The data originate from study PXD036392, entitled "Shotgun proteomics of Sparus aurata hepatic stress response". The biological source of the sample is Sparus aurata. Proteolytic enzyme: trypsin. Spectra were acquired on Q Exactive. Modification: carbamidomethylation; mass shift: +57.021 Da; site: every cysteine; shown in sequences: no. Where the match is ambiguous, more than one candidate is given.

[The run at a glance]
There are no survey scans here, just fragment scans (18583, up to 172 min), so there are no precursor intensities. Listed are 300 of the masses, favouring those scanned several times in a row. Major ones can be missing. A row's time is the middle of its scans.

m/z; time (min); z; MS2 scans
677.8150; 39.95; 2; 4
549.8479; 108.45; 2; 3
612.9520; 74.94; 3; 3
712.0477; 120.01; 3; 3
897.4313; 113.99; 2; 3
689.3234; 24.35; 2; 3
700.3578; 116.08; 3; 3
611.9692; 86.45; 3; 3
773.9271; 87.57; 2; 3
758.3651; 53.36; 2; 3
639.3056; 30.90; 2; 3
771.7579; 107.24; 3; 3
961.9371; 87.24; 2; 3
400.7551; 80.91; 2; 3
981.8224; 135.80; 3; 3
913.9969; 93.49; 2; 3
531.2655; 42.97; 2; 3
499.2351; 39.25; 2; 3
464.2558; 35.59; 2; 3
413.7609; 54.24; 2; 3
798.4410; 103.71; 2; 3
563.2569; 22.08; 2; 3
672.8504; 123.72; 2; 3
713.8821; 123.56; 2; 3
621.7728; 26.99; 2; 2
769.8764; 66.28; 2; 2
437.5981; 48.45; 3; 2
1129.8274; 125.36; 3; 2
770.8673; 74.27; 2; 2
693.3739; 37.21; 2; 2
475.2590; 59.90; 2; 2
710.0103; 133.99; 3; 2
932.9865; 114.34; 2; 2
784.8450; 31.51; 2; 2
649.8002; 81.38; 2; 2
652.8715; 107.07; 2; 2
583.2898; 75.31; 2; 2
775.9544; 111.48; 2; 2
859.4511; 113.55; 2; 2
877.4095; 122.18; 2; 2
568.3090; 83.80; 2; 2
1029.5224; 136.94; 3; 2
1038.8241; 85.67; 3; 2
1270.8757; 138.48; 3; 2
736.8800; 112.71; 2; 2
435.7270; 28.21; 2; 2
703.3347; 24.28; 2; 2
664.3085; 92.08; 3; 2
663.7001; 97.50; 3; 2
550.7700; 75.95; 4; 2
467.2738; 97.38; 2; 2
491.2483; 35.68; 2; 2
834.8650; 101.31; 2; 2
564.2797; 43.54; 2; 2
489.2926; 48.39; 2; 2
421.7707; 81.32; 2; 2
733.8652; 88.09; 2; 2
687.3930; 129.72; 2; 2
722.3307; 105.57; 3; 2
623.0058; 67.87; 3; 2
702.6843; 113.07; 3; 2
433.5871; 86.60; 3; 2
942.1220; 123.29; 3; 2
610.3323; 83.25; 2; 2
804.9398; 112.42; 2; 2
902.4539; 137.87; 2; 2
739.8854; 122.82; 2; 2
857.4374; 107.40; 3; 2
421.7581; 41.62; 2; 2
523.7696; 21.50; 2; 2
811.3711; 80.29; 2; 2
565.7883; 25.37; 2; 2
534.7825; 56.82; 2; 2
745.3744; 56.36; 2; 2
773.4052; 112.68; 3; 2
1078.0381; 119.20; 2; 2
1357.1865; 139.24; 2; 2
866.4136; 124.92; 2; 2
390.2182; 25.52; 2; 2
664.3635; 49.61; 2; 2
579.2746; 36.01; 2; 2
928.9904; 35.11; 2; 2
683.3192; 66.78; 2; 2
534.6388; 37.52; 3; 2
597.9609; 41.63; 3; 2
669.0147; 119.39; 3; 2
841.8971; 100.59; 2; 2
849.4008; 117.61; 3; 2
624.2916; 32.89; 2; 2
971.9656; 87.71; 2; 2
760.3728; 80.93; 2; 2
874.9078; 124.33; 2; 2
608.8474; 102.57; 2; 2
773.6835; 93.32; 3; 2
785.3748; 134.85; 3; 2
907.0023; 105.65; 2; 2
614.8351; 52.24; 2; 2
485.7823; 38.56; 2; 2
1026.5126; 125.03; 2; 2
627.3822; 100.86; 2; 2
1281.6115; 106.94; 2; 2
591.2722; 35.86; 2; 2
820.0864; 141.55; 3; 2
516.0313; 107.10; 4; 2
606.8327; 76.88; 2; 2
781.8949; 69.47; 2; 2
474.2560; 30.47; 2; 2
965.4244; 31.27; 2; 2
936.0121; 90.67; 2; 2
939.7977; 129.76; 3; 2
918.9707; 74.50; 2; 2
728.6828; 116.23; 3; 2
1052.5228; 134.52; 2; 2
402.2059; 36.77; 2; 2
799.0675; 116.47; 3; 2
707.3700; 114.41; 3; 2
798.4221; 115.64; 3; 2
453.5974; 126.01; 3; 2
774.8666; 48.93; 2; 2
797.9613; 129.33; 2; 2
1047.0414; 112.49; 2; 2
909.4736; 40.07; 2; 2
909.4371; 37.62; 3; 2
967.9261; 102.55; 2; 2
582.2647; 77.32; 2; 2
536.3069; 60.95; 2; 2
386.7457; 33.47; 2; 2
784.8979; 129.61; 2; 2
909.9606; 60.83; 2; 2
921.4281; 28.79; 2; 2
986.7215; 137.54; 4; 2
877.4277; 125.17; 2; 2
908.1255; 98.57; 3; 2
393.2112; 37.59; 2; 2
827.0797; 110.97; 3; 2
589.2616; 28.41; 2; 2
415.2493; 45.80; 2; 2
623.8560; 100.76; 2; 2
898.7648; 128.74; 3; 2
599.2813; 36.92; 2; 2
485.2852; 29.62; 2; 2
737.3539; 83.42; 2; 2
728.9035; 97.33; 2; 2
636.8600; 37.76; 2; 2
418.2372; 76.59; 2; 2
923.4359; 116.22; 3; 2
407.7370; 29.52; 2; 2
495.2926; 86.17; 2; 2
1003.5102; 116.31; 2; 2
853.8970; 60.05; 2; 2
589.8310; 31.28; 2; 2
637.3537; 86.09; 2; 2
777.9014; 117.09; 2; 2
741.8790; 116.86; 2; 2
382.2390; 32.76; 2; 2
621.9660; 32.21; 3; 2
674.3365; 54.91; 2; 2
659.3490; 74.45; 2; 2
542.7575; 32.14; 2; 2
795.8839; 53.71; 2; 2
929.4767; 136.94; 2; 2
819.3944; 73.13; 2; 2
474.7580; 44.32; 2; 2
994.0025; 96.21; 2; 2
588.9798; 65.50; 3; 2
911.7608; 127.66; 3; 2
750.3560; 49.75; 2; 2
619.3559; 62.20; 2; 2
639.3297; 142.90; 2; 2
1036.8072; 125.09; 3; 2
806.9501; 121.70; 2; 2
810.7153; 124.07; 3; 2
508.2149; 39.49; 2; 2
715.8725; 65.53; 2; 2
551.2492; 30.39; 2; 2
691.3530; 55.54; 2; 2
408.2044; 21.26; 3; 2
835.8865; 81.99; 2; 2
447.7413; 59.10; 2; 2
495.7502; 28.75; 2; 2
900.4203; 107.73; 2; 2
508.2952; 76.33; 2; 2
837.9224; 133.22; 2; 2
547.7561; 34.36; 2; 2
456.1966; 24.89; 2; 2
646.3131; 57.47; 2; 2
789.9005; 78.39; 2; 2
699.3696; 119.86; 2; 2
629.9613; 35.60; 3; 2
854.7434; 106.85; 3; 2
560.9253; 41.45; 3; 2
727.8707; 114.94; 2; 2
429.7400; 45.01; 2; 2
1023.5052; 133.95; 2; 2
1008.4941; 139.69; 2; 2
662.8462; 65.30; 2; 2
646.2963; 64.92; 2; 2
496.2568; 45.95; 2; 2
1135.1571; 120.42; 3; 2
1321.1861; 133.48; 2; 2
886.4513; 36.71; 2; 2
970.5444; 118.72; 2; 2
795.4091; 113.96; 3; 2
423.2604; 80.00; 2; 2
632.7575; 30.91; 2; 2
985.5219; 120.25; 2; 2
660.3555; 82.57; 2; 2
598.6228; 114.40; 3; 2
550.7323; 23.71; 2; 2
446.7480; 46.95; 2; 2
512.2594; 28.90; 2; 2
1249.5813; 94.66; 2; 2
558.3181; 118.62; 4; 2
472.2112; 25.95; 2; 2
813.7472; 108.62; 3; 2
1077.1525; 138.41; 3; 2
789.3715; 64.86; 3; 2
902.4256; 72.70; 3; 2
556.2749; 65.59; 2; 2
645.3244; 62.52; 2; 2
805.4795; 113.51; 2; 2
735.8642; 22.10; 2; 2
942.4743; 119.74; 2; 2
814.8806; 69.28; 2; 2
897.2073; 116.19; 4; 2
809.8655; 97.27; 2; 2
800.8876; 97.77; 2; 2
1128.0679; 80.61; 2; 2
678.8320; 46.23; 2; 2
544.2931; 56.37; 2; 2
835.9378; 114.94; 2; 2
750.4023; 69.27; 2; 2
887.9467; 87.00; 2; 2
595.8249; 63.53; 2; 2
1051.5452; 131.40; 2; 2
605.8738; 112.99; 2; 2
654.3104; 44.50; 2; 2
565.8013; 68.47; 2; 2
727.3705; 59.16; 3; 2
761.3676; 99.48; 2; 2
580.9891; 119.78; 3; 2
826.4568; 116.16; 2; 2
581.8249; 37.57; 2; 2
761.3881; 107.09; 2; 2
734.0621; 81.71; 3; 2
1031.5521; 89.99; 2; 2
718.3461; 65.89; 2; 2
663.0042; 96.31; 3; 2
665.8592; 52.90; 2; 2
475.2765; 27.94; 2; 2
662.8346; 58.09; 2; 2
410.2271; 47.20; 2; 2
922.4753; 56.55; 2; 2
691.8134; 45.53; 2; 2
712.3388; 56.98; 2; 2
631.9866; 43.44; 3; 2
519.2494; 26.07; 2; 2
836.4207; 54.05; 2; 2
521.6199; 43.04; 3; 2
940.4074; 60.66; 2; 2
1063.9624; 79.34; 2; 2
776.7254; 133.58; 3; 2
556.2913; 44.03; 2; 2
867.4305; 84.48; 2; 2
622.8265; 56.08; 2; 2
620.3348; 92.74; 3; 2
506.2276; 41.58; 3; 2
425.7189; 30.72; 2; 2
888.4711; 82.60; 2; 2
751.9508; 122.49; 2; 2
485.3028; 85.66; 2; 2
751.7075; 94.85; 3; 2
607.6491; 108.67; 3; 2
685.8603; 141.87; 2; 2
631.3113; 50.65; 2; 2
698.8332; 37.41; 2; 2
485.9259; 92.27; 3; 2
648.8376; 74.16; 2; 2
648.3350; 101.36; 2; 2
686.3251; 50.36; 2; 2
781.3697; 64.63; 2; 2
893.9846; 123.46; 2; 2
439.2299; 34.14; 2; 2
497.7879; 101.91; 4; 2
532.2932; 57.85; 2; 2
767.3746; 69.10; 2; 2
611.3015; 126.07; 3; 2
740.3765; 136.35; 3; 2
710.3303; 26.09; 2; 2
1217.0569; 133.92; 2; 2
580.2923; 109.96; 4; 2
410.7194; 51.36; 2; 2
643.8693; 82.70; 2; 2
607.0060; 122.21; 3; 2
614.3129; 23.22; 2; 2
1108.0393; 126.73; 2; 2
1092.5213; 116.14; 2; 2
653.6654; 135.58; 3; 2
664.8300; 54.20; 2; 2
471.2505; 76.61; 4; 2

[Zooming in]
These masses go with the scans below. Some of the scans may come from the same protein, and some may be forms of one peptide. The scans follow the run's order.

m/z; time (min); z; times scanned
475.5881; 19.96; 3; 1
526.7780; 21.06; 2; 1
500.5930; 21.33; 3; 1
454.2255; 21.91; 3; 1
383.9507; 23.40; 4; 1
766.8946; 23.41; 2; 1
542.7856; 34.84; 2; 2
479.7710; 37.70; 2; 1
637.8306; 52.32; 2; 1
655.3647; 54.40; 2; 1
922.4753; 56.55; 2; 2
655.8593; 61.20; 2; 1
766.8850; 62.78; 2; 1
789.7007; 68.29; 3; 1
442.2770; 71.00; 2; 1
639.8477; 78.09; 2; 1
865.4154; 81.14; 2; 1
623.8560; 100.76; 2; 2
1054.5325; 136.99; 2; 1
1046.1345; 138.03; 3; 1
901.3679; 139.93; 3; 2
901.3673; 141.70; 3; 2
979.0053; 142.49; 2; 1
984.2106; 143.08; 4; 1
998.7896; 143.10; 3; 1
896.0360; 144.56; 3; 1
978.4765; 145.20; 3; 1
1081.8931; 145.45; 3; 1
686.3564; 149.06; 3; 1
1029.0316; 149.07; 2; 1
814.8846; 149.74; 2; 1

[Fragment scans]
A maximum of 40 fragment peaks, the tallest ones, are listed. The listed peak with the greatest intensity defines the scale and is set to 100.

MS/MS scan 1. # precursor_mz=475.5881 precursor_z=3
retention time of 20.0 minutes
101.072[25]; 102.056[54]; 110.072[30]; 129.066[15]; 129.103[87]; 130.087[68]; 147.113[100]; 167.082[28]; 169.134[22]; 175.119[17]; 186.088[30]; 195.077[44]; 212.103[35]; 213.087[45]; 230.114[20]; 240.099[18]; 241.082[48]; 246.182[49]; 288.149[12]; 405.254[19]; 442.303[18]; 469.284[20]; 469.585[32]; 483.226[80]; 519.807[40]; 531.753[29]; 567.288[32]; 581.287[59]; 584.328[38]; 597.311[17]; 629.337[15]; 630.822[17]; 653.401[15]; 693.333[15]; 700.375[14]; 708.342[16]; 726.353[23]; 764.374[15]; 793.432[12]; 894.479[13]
What each peak is: 147.113 -> y1, 246.182 -> y2, 442.303 -> y4, 653.401 -> y6, 405.254 -> y7++, 469.284 -> y8++, 519.807 -> y9++, 584.328 -> y10++, 129.103 -> y1-H2O, 130.087 -> y1-NH3, 240.099 -> b2-H2O, 241.082 -> b2-NH3, 483.226 -> b8-H2O++, 531.753 -> b9-H2O++, 581.287 -> b10-H2O++, 630.822 -> b11-H2O++, 101.072 -> a1, 230.114 -> a2, 469.585 -> precursor-H2O+++, 212.103 -> int. PN, 102.056 -> imm E
Candidate: QEETQRPNPVVK
How sure: very strong, 99%
Protein: EH-domain containing 3 (EHD3, A0A671X5F6)

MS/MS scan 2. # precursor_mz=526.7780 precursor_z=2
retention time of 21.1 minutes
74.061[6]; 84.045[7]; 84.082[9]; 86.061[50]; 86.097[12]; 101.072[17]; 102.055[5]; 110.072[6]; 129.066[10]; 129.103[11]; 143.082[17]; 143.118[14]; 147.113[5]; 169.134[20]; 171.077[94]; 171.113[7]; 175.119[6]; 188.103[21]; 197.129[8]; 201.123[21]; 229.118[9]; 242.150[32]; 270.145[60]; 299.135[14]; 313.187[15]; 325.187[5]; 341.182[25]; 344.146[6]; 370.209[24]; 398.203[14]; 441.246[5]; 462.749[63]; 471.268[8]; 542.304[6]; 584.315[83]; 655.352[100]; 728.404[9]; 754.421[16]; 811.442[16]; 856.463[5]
What each peak is: 175.119 -> y1, 584.315 -> y6, 655.352 -> y7, 754.421 -> y8, 811.442 -> y9, 462.749 -> y10++, 129.066 -> b2, 299.135 -> b4, 398.203 -> b5, 101.072 -> a2, 370.209 -> a5, 270.145 -> int. P[Oxidation]GV, 325.187 -> int. VAGP, 341.182 -> int. AP[Oxidation]GV, 74.061 -> imm T
Candidate: GAP[Oxidation]GVAGPTGPR
How sure: strong, 90%
Protein: Collagen, type I, alpha 1b (COL1A1, A0A671YFV1)

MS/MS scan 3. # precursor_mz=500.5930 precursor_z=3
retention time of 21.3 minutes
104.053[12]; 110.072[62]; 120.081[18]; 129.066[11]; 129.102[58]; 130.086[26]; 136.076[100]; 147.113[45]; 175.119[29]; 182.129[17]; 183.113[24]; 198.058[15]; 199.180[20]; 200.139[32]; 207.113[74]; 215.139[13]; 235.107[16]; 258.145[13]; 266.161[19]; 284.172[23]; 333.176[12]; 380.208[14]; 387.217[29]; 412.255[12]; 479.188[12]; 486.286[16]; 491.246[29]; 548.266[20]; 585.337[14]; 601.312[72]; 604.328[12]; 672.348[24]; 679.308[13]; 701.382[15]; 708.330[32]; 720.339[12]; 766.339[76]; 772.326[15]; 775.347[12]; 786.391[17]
What each peak is: 147.113 -> y1, 284.172 -> y2, 585.337 -> y5, 387.217 -> b3, 486.286 -> b4, 601.312 -> b5, 672.348 -> b6, 786.391 -> b7, 129.102 -> y1-H2O, 130.086 -> y1-NH3, 266.161 -> y2-H2O, 120.081 -> b2-NH3++, 104.053 -> imm M, 110.072 -> imm H
Candidate: RVMVDANESTIHK
How sure: very strong, 99%
Protein: Glycine amidinotransferase (GATM, A0A671XX23)

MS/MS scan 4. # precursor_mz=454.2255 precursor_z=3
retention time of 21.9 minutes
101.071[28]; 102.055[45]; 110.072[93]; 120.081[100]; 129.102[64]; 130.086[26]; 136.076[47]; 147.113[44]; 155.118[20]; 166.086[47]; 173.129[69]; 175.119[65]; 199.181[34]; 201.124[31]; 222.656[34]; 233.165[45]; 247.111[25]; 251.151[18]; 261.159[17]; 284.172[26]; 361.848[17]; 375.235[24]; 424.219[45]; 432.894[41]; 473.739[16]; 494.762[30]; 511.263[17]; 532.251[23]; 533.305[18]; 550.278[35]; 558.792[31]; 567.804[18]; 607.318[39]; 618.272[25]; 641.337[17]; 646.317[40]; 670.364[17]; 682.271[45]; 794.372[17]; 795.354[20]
What each peak is: 147.113 -> y1, 284.172 -> y2, 247.111 -> b2, 532.251 -> b5, 129.102 -> y1-H2O, 130.086 -> y1-NH3, 102.055 -> imm E, 110.072 -> imm H
Candidate: VM[Oxidation]VDANESTIHK with an M+1 precursor
How sure: moderate, 65%
Protein: Glycine amidinotransferase (GATM, A0A671XX23), if the peptide is right

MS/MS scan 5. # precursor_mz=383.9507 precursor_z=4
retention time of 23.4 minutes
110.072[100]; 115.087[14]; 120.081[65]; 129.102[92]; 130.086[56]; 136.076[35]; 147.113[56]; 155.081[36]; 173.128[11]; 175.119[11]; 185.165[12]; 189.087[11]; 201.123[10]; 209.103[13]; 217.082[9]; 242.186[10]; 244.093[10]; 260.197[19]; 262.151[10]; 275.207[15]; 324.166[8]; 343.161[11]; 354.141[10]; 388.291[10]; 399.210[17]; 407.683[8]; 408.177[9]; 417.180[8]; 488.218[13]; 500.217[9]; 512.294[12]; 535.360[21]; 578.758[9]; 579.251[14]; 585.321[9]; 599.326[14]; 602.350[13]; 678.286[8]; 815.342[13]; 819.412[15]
What each peak is: 147.113 -> y1, 260.197 -> y2, 602.350 -> y5, 129.102 -> y1-H2O, 130.086 -> y1-NH3, 242.186 -> y2-H2O, 585.321 -> y5-NH3, 324.166 -> b4-H2O, 678.286 -> b7-NH3, 815.342 -> b8-NH3, 407.683 -> b8-H2O++, 408.177 -> b8-NH3++, 578.758 -> b11-H2O++, 579.251 -> b11-NH3++, 343.161 -> int. VQD, 354.141 -> int. HTD, 110.072 -> imm H
Candidate: QAAAHTDHVQDVLK
How sure: weak, 60%
Protein: MICOS complex subunit MIC60 (IMMT, A0A671VUM2), if the peptide is right
Apparently also in the isolation window: LSEGYSIHSR (3+), giving 175.119 -> y1, 201.123 -> b2, 262.151 -> y2, 399.210 -> y3, 512.294 -> y4, 599.326 -> y5, 819.412 -> y7

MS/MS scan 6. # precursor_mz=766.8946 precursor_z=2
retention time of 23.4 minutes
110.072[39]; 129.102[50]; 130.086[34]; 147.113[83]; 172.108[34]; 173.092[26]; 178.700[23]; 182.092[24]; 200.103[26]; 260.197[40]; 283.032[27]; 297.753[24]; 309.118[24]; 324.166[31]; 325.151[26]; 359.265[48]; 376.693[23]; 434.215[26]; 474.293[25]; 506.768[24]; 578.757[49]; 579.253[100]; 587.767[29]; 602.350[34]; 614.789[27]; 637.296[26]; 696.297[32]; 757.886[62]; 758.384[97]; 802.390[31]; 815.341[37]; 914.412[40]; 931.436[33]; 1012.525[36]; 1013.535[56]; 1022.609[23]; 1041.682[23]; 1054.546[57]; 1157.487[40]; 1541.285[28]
What each peak is: 147.113 -> y1, 260.197 -> y2, 359.265 -> y3, 474.293 -> y4, 602.350 -> y5, 1054.546 -> y9, 200.103 -> b2, 931.436 -> b9, 587.767 -> b11++, 637.296 -> b12++, 129.102 -> y1-H2O, 130.086 -> y1-NH3, 182.092 -> b2-H2O, 324.166 -> b4-H2O, 325.151 -> b4-NH3, 815.341 -> b8-NH3, 914.412 -> b9-NH3, 1157.487 -> b11-NH3, 578.757 -> b11-H2O++, 579.253 -> b11-NH3++, 172.108 -> a2, 757.886 -> precursor-H2O++, 758.384 -> precursor-NH3++, 110.072 -> imm H
Candidate: QAAAHTDHVQDVLK
How sure: very strong, 99%
Protein: MICOS complex subunit MIC60 (IMMT, A0A671VUM2)

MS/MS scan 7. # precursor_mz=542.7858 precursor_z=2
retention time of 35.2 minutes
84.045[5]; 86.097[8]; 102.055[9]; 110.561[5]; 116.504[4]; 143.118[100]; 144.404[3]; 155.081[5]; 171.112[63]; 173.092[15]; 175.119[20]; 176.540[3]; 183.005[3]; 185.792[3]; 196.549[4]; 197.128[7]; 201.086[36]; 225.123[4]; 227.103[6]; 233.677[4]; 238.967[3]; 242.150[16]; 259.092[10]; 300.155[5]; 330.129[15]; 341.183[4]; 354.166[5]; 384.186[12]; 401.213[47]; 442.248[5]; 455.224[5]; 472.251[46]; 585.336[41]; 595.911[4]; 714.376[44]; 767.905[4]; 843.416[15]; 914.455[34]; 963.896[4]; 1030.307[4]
What each peak is: 175.119 -> y1, 401.213 -> y3, 472.251 -> y4, 585.336 -> y5, 714.376 -> y6, 843.416 -> y7, 914.455 -> y8, 171.112 -> b2, 242.150 -> b3, 384.186 -> y3-NH3, 455.224 -> y4-NH3, 143.118 -> a2, 173.092 -> int. AE-CO, 201.086 -> int. AE, 227.103 -> int. PE, 259.092 -> int. EE, 300.155 -> int. VAE, 330.129 -> int. AEE, 84.045 -> imm E-H2O, 86.097 -> imm L/I, 102.055 -> imm E
Candidate: AVAEELAPER
How sure: very strong, 99%
Protein: Betaine homocysteine methyltransferase (BHMT, Q1KMD2)

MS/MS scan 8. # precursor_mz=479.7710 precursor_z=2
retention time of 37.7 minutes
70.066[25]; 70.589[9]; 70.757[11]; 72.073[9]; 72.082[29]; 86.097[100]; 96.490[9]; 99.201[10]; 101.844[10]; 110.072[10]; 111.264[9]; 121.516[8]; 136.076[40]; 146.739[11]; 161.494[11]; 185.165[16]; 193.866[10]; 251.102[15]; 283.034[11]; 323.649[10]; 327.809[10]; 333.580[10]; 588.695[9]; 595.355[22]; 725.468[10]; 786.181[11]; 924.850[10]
What each peak is: 595.355 -> y5, 251.102 -> b2, 70.066 -> imm P, 86.097 -> imm L/I, 110.072 -> imm H, 136.076 -> imm Y
Candidate: YSLPLTHK
How sure: strong, 90%
Protein: NADH-cytochrome b5 reductase (LOC115585987, A0A671VNW4)

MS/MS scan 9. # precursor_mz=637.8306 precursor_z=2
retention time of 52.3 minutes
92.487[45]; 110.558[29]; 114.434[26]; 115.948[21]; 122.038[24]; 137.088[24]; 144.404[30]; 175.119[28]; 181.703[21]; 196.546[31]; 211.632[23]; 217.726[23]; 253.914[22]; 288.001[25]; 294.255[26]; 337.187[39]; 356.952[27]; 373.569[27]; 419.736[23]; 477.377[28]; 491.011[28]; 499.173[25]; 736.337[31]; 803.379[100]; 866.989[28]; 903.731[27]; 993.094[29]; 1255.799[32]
What each peak is: -
Candidate: no reliable match

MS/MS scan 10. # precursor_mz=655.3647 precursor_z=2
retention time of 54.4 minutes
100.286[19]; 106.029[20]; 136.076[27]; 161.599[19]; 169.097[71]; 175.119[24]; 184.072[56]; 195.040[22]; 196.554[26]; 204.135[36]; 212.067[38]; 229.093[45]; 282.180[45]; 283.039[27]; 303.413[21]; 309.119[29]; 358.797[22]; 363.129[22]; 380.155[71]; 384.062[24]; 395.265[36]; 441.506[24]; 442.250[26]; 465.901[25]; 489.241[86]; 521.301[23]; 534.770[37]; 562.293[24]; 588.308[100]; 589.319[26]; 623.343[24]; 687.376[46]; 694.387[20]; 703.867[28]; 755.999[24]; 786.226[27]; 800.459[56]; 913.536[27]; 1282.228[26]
What each peak is: 204.135 -> y2, 489.241 -> y5, 588.308 -> y6, 687.376 -> y7, 800.459 -> y8, 913.536 -> y9, 229.093 -> b2, 623.343 -> b6, 212.067 -> b2-NH3, 309.119 -> b3-NH3, 380.155 -> b4-NH3, 169.097 -> int. PA, 282.180 -> int. PAI, 395.265 -> int. PAIL
Candidate: NNPAILVVGNNGK
How sure: very strong, 99%
Protein: Lectin, mannose-binding, 1 (LMAN1, A0A671VHL7)

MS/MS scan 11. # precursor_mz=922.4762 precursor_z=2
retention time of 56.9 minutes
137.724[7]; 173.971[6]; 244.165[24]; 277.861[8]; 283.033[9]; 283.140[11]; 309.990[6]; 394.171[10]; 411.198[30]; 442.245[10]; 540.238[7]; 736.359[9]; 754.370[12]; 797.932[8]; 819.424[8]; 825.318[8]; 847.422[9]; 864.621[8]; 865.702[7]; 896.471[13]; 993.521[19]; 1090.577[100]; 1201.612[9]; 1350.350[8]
What each peak is: 244.165 -> y2, 896.471 -> y8, 993.521 -> y9, 1090.577 -> y10, 754.370 -> b7, 1201.612 -> y11-NH3, 736.359 -> b7-H2O, 283.140 -> int. PGQ, 411.198 -> int. PGQQ
Candidate: LTEPGQQPPPPESEIPK
How sure: strong, 90%
Protein: Lectin, mannose-binding, 1 (LMAN1, A0A671VHL7)

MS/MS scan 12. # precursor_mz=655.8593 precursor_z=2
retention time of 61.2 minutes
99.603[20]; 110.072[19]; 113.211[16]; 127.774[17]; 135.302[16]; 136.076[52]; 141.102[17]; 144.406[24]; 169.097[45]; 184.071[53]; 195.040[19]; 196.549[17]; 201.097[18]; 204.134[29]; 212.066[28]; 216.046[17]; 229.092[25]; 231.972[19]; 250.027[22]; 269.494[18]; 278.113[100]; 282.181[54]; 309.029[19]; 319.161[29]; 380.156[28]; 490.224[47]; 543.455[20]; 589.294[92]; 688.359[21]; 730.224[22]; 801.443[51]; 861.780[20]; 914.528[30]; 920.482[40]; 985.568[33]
Compared with scan 10, the neutral mass is about 0.99 Da heavier. Recurring here: scan 10's b2 and y2. Shifted by that mass: that scan's y5 to 490.224, y6 to 589.294, y7 to 688.359, y8 to 801.443, y9 to 914.528.
What each peak is: 204.134 -> y2, 319.161 -> y3, 490.224 -> y5, 589.294 -> y6, 688.359 -> y7, 801.443 -> y8, 914.528 -> y9, 985.568 -> y10, 229.092 -> b2, 212.066 -> b2-NH3, 380.156 -> b4-NH3, 201.097 -> a2, 282.181 -> int. PAI
Candidate: NNPAILVVGNN[Deamidated]GK
How sure: very strong, 98%
Protein: Lectin, mannose-binding, 1 (LMAN1, A0A671VHL7)

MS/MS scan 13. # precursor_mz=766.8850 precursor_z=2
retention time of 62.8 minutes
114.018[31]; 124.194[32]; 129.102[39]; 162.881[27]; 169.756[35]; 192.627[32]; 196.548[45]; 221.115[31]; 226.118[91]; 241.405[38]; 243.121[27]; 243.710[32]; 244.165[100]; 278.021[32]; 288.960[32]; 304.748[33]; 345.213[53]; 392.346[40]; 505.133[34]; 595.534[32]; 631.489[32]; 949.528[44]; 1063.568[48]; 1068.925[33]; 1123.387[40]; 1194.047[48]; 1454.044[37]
What each peak is: 244.165 -> y2, 345.213 -> y3, 949.528 -> y9, 1063.568 -> y10, 129.102 -> y1-H2O
Candidate: EDPQNGTYIGLTPK
How sure: strong, 90%
Protein: Lysosome membrane protein 2-like (LOC115592573, A0A671V3F1)

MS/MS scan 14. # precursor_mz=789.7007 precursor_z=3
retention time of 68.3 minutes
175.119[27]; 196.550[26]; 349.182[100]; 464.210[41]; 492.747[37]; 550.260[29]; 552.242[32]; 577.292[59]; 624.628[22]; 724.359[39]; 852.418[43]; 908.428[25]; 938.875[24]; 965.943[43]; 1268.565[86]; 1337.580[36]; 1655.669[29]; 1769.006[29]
What each peak is: 175.119 -> y1, 349.182 -> y3, 464.210 -> y4, 577.292 -> y5, 724.359 -> y6, 852.418 -> y7, 1268.565 -> y11, 908.428 -> y15++, 965.943 -> y16++, 552.242 -> b5, 492.747 -> b8++, 550.260 -> b9++
Candidate: LGEHDIYRN[Deamidated]EGTEQFIDSSR
How sure: very strong, 98%
Protein: a variant or close relative of trypsin (LOC115566653, A0A671WLF8)

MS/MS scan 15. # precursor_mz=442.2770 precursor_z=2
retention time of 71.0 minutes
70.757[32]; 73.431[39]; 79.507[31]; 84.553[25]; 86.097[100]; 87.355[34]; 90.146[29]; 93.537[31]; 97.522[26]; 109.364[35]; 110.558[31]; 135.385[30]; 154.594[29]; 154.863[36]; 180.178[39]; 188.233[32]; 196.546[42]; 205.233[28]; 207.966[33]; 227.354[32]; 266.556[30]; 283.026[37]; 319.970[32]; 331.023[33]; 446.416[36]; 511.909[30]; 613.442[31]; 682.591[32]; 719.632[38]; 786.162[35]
What each peak is: -
Candidate: unassigned

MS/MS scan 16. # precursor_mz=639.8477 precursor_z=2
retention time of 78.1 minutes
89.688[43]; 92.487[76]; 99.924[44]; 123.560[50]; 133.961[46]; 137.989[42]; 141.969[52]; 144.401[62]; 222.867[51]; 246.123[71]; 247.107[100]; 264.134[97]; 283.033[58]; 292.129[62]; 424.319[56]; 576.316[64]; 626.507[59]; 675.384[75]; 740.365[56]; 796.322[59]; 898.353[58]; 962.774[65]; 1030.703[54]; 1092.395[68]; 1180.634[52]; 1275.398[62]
What each peak is: 576.316 -> y5, 675.384 -> y6, 292.129 -> b2, 264.134 -> a2
Candidate: QYIAQVMLNAK
How sure: strong, 90%
Protein: Serine hydroxymethyltransferase (SHMT2, A0A671VP96)

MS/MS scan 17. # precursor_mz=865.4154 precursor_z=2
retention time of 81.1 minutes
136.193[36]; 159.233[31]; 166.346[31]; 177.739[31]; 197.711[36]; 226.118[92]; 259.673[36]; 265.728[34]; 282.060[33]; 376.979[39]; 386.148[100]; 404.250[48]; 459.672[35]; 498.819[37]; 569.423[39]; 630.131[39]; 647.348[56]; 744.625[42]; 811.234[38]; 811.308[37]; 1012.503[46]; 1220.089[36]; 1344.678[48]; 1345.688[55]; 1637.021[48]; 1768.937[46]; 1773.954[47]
What each peak is: 404.250 -> y4, 647.348 -> y6, 1344.678 -> y13, 226.118 -> b2, 386.148 -> b3, 1345.688 -> y13 iso1
Candidate: PQCPSLSTPDGWGVTK
How sure: moderate, 80%
Protein: a variant or close relative of Betaine homocysteine methyltransferase (BHMT, Q1KMD2), if the peptide is right

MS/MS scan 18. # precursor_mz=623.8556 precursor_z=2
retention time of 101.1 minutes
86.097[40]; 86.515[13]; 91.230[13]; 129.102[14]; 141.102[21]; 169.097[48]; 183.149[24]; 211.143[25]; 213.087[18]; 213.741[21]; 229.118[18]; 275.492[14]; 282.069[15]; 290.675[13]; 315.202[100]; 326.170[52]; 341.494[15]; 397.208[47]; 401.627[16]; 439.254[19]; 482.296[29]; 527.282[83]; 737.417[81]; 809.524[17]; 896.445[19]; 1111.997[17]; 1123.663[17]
What each peak is: 315.202 -> y3, 527.282 -> y5, 737.417 -> y7, 169.097 -> b2, 397.208 -> b4, 129.102 -> y1-H2O, 141.102 -> a2, 183.149 -> int. PL-CO, 211.143 -> int. PL, 213.087 -> int. PD, 229.118 -> int. LD, 326.170 -> int. PLD, 439.254 -> int. PLDI, 86.097 -> imm L/I
Candidate: APLDIPIPDPAK
How sure: strong, 90%
Protein: Proteasome activator complex subunit 1 (PSME1, A0A671VJV3)

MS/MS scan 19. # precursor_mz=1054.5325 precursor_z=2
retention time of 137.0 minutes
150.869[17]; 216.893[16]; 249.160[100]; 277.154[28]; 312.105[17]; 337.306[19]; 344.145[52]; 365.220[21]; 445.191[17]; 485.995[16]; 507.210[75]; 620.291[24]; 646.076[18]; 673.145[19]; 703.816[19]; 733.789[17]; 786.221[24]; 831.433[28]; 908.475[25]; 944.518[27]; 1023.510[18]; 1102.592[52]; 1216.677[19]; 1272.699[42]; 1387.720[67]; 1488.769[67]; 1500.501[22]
What each peak is: 365.220 -> y3, 831.433 -> y7, 944.518 -> y8, 1102.592 -> y10, 1272.699 -> y12, 277.154 -> b2, 507.210 -> b4, 620.291 -> b5, 249.160 -> a2, 344.145 -> int. IDD, 445.191 -> int. DDLT
Candidate: YIDDLTNGLSALSELHAFK with an M+1 precursor
How sure: strong, 90%
Protein: Alpha-1 globin (LOC115576217, Q19LH3)

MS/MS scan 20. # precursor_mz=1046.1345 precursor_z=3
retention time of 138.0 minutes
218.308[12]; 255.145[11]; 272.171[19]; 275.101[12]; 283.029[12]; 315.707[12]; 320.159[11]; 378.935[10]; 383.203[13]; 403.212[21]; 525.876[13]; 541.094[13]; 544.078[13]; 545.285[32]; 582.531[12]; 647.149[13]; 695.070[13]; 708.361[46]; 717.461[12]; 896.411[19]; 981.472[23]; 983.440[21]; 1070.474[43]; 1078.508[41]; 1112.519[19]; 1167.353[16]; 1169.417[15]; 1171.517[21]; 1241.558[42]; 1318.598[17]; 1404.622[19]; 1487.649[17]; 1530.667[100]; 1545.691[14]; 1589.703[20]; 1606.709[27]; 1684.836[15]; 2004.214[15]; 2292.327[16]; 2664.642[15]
What each peak is: 272.171 -> y2, 403.212 -> y3, 545.285 -> y5, 896.411 -> y8, 983.440 -> y9, 1070.474 -> y10, 1171.517 -> y11, 1318.598 -> y12, 1530.667 -> y14, 383.203 -> b3, 708.361 -> b6, 981.472 -> b8, 1112.519 -> b9, 1241.558 -> b10, 1404.622 -> b11, 1606.709 -> b13, 255.145 -> y2-NH3, 1487.649 -> b12-H2O, 1589.703 -> b13-NH3
Candidate: RPEPLDWSMEYTTPDFTSSGMYAAMPR
How sure: very strong, 99%
Protein: Glycine amidinotransferase (GATM, A0A671XX23)

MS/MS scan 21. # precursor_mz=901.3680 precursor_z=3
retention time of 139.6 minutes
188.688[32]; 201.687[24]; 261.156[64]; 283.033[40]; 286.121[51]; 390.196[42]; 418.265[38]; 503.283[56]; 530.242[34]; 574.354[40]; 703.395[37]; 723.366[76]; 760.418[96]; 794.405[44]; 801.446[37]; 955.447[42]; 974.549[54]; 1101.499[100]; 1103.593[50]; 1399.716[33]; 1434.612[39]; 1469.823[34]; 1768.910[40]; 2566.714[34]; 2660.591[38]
What each peak is: 261.156 -> y3, 390.196 -> y4, 503.283 -> y5, 723.366 -> y7, 794.405 -> y8, 1101.499 -> y10, 1434.612 -> y13, 286.121 -> int. PGM
Candidate: DCENSYPGMITDAM[Oxidation]FCAGYLEGGK
How sure: moderate, 75%
Also possible: DCENSYPGM[Oxidation]ITDAMFCAGYLEGGK (very weak, 15%)
Protein: trypsin (LOC115566653, A0A671WLF8)
Apparently also in the isolation window: KPTLPYTPGTDVAGVVETIGEGVTAVK (3+), giving 418.265 -> y4, 574.354 -> y6, 703.395 -> y7, 760.418 -> y8, 801.446 -> b7, 974.549 -> y10, 1103.593 -> y11

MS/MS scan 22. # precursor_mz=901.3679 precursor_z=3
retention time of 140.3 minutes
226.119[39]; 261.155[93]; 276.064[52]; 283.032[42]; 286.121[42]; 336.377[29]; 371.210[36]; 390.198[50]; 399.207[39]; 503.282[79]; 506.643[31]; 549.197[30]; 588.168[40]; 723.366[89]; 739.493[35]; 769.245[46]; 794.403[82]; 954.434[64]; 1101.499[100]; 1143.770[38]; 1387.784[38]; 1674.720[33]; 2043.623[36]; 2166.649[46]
What each peak is: 261.155 -> y3, 390.198 -> y4, 503.282 -> y5, 723.366 -> y7, 794.403 -> y8, 954.434 -> y9, 1101.499 -> y10, 276.064 -> b2, 769.245 -> b6, 588.168 -> b5-H2O
Candidate: DCENSYPGM[Oxidation]ITDAMFCAGYLEGGK
How sure: weak, 45%
Also possible: DCENSYPGMITDAM[Oxidation]FCAGYLEGGK (weak, 45%)
Protein: trypsin (LOC115566653, A0A671WLF8)

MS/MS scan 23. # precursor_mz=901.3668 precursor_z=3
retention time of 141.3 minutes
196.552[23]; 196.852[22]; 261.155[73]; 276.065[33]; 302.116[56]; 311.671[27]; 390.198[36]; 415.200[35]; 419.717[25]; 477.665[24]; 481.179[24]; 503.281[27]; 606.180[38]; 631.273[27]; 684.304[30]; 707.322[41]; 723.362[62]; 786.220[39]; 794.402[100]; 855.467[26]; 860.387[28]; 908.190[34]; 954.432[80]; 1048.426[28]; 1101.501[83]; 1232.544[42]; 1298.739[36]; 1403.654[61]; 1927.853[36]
What each peak is: 261.155 -> y3, 390.198 -> y4, 503.281 -> y5, 723.362 -> y7, 794.402 -> y8, 954.432 -> y9, 1101.501 -> y10, 1232.544 -> y11, 276.065 -> b2, 606.180 -> b5, 302.116 -> int. PGM[Oxidation], 415.200 -> int. PGM[Oxidation]I, 631.273 -> int. PGM[Oxidation]ITD
Candidate: DCENSYPGM[Oxidation]ITDAMFCAGYLEGGK
How sure: moderate, 80%
Also possible: DCENSYPGMITDAM[Oxidation]FCAGYLEGGK (very weak, 5%)
Protein: trypsin (LOC115566653, A0A671WLF8)

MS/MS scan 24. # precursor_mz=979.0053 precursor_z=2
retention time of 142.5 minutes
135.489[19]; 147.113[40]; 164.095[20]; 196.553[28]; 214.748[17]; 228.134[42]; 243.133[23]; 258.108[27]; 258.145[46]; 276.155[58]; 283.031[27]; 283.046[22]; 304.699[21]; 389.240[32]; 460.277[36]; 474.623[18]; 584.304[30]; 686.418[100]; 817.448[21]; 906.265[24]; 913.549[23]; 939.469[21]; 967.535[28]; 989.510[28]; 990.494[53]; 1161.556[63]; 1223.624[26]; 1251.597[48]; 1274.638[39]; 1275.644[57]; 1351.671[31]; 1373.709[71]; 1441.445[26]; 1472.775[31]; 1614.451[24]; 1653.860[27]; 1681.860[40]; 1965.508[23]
What each peak is: 147.113 -> y1, 276.155 -> y2, 389.240 -> y3, 460.277 -> y4, 1161.556 -> y11, 1274.638 -> y12, 1373.709 -> y13, 1472.775 -> y14, 228.134 -> b2, 584.304 -> b6, 990.494 -> b10, 1251.597 -> b13, 1681.860 -> b17, 258.145 -> y2-H2O, 1653.860 -> a17, 243.133 -> int. LE, 258.108 -> int. AGE, 1275.644 -> y12 iso1
Candidate: LNAGEVVIGDGGFVFALEK plus a sodium ion in place of a proton (+21.982 Da), site not determined
How sure: strong, 90%
Protein: Betaine homocysteine methyltransferase (BHMT, Q1KMD2)

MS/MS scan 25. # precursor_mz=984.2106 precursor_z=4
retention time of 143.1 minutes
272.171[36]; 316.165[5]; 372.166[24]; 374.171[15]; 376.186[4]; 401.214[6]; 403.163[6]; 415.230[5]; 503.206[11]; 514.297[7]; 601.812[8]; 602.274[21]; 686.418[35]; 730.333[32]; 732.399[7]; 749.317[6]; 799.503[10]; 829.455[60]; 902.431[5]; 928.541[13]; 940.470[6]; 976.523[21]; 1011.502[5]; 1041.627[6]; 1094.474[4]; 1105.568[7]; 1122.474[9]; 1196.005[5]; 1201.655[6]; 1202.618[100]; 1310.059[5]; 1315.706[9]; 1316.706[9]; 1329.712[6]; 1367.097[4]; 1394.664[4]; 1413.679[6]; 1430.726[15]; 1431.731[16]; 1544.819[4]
What each peak is: 272.171 -> y2, 401.214 -> y3, 514.297 -> y4, 732.399 -> y6, 829.455 -> y7, 415.230 -> y7++, 976.523 -> y8, 1105.568 -> y9, 1202.618 -> y10, 601.812 -> y10++, 1315.706 -> y11, 1430.726 -> y12, 372.166 -> b3, 503.206 -> b4, 602.274 -> b5, 730.333 -> b6, 940.470 -> b8, 1011.502 -> b9, 1122.474 -> b19++, 1196.005 -> b20++, 1310.059 -> b22++, 1394.664 -> b12-H2O, 316.165 -> int. PFA, 374.171 -> int. PEF, 376.186 -> int. FID, 1316.706 -> y11 iso1, 1431.731 -> y12 iso1
Candidate: AHYMVQPLAYHTPDCNCQGFIDLPEFPFALEPR
How sure: very strong, 99%
Protein: Betaine homocysteine methyltransferase (BHMT, Q1KMD2)

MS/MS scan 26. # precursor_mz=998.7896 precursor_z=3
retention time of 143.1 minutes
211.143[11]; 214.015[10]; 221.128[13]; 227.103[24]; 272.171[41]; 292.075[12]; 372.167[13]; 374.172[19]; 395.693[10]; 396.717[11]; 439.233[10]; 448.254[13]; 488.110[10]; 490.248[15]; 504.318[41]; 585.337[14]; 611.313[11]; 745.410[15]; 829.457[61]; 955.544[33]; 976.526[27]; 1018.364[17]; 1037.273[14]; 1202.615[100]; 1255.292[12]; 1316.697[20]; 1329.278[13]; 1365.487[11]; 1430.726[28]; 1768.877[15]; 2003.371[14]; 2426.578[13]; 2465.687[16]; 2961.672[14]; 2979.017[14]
Relative to scan 25, the neutral mass is about 939.47 Da lighter. Shared peaks include that scan's y2, y7, y8, y10 and y12.
What each peak is: 272.171 -> y2, 585.337 -> y5, 829.457 -> y7, 976.526 -> y8, 1202.615 -> y10, 1430.726 -> y12, 372.167 -> b3, 374.172 -> int. PEF
Candidate: AYHTPDCNCQGFIDLPEFPFALEPR
How sure: strong, 90%
Protein: Betaine homocysteine methyltransferase (BHMT, Q1KMD2)

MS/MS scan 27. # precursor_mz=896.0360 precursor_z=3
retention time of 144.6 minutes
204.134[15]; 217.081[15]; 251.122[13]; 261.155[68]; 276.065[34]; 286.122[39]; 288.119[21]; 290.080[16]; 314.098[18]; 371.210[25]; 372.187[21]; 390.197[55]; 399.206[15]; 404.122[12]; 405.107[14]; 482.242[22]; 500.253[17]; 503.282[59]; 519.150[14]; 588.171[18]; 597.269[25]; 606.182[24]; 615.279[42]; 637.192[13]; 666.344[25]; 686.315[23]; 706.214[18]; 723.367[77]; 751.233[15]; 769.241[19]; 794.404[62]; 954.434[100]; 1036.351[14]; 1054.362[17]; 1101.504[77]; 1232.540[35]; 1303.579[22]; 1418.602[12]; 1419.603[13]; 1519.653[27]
What each peak is: 204.134 -> y2, 261.155 -> y3, 390.197 -> y4, 503.282 -> y5, 666.344 -> y6, 723.367 -> y7, 794.404 -> y8, 954.434 -> y9, 1101.504 -> y10, 1232.540 -> y11, 1303.579 -> y12, 1418.602 -> y13, 1519.653 -> y14, 276.065 -> b2, 405.107 -> b3, 519.150 -> b4, 606.182 -> b5, 769.241 -> b6, 1054.362 -> b9, 372.187 -> y4-H2O, 588.171 -> b5-H2O, 751.233 -> b6-H2O, 1036.351 -> b9-H2O, 217.081 -> int. TD, 286.122 -> int. PGM, 288.119 -> int. TDA, 290.080 -> int. CE, 399.206 -> int. PGMI, 404.122 -> int. CEN, 500.253 -> int. PGMIT, 615.279 -> int. PGMITD, 1419.603 -> y13 iso1
Candidate: DCENSYPGMITDAMFCAGYLEGGK
How sure: very strong, 99%
Protein: trypsin (LOC115566653, A0A671WLF8)

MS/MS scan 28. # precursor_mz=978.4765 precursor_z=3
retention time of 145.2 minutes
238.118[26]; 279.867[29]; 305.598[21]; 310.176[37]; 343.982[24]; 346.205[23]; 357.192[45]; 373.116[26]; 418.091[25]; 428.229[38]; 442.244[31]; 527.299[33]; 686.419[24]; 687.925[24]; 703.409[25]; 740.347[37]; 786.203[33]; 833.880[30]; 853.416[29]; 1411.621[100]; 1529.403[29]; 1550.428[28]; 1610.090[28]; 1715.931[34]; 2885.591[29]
What each peak is: 310.176 -> y2, 740.347 -> y6, 1411.621 -> y11, 833.880 -> y14++, 357.192 -> b3, 428.229 -> b4, 527.299 -> b5, 373.116 -> int. PCD
Candidate: GLWAVVNNAGVSVPSAPCDWLTVDDYK
How sure: strong, 90%
Protein: Dehydrogenase/reductase 9 (DHRS9, A0A671UUN0)

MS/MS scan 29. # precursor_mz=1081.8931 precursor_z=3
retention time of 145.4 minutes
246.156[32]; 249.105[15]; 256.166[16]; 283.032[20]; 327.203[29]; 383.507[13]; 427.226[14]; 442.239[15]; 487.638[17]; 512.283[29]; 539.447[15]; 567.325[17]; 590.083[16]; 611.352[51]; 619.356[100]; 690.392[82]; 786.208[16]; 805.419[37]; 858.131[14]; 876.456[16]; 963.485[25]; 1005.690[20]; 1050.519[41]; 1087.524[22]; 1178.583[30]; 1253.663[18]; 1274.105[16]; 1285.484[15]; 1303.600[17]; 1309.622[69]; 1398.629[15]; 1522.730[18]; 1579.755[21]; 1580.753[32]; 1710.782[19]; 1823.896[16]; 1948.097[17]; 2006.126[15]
What each peak is: 246.156 -> y2, 619.356 -> y5, 690.392 -> y6, 805.419 -> y7, 876.456 -> y8, 963.485 -> y9, 1050.519 -> y10, 1178.583 -> y11, 1309.622 -> y12, 1522.730 -> y14, 1579.755 -> y15, 1710.782 -> y16, 256.166 -> b3, 327.203 -> b4, 512.283 -> b7, 611.352 -> b8, 1580.753 -> y15 iso1
Candidate: AALAAGGVAPELVNSVIMGNVMQSSADAPYIAR
How sure: very strong, 99%
Protein: Acetyl-CoA acyltransferase 2 (ACAA2, A0A671TJ96)

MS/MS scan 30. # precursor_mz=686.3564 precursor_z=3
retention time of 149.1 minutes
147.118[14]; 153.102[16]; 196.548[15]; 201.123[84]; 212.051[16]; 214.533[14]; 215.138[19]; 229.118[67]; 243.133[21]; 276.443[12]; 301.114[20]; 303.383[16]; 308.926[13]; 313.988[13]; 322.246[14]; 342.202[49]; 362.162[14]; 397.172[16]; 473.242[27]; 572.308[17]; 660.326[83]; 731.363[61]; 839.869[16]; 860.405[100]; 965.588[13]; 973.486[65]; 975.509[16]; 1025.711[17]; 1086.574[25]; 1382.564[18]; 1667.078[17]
What each peak is: 660.326 -> y5, 731.363 -> y6, 860.405 -> y7, 973.486 -> y8, 1086.574 -> y9, 229.118 -> b2, 342.202 -> b3, 473.242 -> b4, 572.308 -> b5, 201.123 -> a2, 215.138 -> int. EI-CO, 243.133 -> int. EI, 301.114 -> int. GNE
Candidate: DILMVVGNEIIEAPMAWR
How sure: very strong, 99%
Protein: Glycine amidinotransferase (GATM, A0A671XX23)

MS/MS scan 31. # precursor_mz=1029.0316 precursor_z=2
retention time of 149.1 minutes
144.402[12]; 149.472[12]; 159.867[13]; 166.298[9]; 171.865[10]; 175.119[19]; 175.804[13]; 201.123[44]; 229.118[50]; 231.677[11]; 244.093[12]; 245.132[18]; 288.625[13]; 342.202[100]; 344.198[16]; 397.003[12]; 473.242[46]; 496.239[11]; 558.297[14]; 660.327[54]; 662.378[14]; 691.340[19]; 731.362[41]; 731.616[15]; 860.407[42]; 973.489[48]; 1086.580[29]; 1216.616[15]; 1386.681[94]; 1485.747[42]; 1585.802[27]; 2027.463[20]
Same neutral mass as scan 30, at another charge and at about the same time. The peaks in common include scan 30's b2, b3, b4, y5, y6, y7, y8 and y9.
What each peak is: 175.119 -> y1, 660.327 -> y5, 731.362 -> y6, 860.407 -> y7, 973.489 -> y8, 1086.580 -> y9, 1386.681 -> y12, 1485.747 -> y13, 229.118 -> b2, 342.202 -> b3, 473.242 -> b4, 201.123 -> a2, 244.093 -> int. NE, 245.132 -> int. LM, 344.198 -> int. LMV
Candidate: DILMVVGNEIIEAPMAWR
How sure: very strong, 99%
Protein: Glycine amidinotransferase (GATM, A0A671XX23)

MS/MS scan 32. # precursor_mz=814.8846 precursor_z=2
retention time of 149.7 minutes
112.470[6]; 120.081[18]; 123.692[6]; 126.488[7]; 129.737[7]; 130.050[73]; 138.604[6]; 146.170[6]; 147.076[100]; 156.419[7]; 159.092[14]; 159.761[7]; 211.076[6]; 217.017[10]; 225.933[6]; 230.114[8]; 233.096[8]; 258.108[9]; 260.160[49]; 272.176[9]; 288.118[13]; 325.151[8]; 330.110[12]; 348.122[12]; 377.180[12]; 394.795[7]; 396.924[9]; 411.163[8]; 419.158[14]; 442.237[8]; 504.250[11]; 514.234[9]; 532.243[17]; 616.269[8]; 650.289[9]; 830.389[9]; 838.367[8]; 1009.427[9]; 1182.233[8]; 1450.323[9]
What each peak is: -
Candidate: no confident match

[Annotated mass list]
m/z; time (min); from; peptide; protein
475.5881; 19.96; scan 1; QEETQRPNPVVK; EHD3
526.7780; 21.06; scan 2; GAP[Oxidation]GVAGPTGPR; COL1A1
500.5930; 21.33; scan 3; RVMVDANESTIHK; GATM
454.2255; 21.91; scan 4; VM[Oxidation]VDANESTIHK with an M+1 precursor (uncertain); GATM, if the peptide is right
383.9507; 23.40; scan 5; QAAAHTDHVQDVLK (uncertain); IMMT, if the peptide is right
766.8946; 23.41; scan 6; QAAAHTDHVQDVLK; IMMT
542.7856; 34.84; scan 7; AVAEELAPER; BHMT
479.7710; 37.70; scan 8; YSLPLTHK; NADH-cytochrome b5 reductase (A0A671VNW4)
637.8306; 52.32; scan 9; not assigned; -
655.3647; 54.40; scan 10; NNPAILVVGNNGK; LMAN1
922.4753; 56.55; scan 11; LTEPGQQPPPPESEIPK; LMAN1
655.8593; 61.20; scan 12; NNPAILVVGNN[Deamidated]GK; LMAN1
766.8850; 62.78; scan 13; EDPQNGTYIGLTPK; Lysosome membrane protein 2-like (A0A671V3F1)
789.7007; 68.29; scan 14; LGEHDIYRN[Deamidated]EGTEQFIDSSR; a variant or close relative of trypsin (A0A671WLF8)
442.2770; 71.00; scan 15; not assigned; -
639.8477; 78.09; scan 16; QYIAQVMLNAK; SHMT2
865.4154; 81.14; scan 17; PQCPSLSTPDGWGVTK (uncertain); a variant or close relative of BHMT, if the peptide is right
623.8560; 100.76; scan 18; APLDIPIPDPAK; PSME1
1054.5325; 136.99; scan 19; YIDDLTNGLSALSELHAFK with an M+1 precursor; Alpha-1 globin (Q19LH3)
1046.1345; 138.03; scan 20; RPEPLDWSMEYTTPDFTSSGMYAAMPR; GATM
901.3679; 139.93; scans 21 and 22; DCENSYPGMITDAM[Oxidation]FCAGYLEGGK (site uncertain); trypsin (A0A671WLF8)
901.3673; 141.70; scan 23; DCENSYPGM[Oxidation]ITDAMFCAGYLEGGK (site uncertain); trypsin (A0A671WLF8)
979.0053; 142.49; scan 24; LNAGEVVIGDGGFVFALEK with a sodium ion in place of a proton (+21.982 Da); the site is not settled; BHMT
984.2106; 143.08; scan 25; AHYMVQPLAYHTPDCNCQGFIDLPEFPFALEPR; BHMT
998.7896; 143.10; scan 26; AYHTPDCNCQGFIDLPEFPFALEPR; BHMT
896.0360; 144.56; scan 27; DCENSYPGMITDAMFCAGYLEGGK; trypsin (A0A671WLF8)
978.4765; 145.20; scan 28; GLWAVVNNAGVSVPSAPCDWLTVDDYK; DHRS9
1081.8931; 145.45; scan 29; AALAAGGVAPELVNSVIMGNVMQSSADAPYIAR; ACAA2
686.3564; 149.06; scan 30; DILMVVGNEIIEAPMAWR; GATM
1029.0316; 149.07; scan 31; DILMVVGNEIIEAPMAWR; GATM
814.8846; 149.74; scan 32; not assigned; -

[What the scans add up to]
- Scans 3, 20, 30 and 31: 3 peptides of Glycine amidinotransferase (GATM, A0A671XX23). These scans cover residues 143-187 and 369-381 of its 423 residues. Scan 4 may belong here too.
- Scans 7, 24, 25 and 26: 4 peptides of Betaine homocysteine methyltransferase (BHMT, Q1KMD2). These scans cover residues 12-30, 235-267 and 302-311 of its 401 residues. Scan 17 may belong here too.
- Scans 10, 11 and 12: 2 peptides of Lectin, mannose-binding, 1 (LMAN1, A0A671VHL7). These scans cover residues 163-175 and 269-285 of its 515 residues.
- Scans 14, 21, 22, 23 and 27: 2 peptides of trypsin (LOC115566653, A0A671WLF8) or of its close relatives.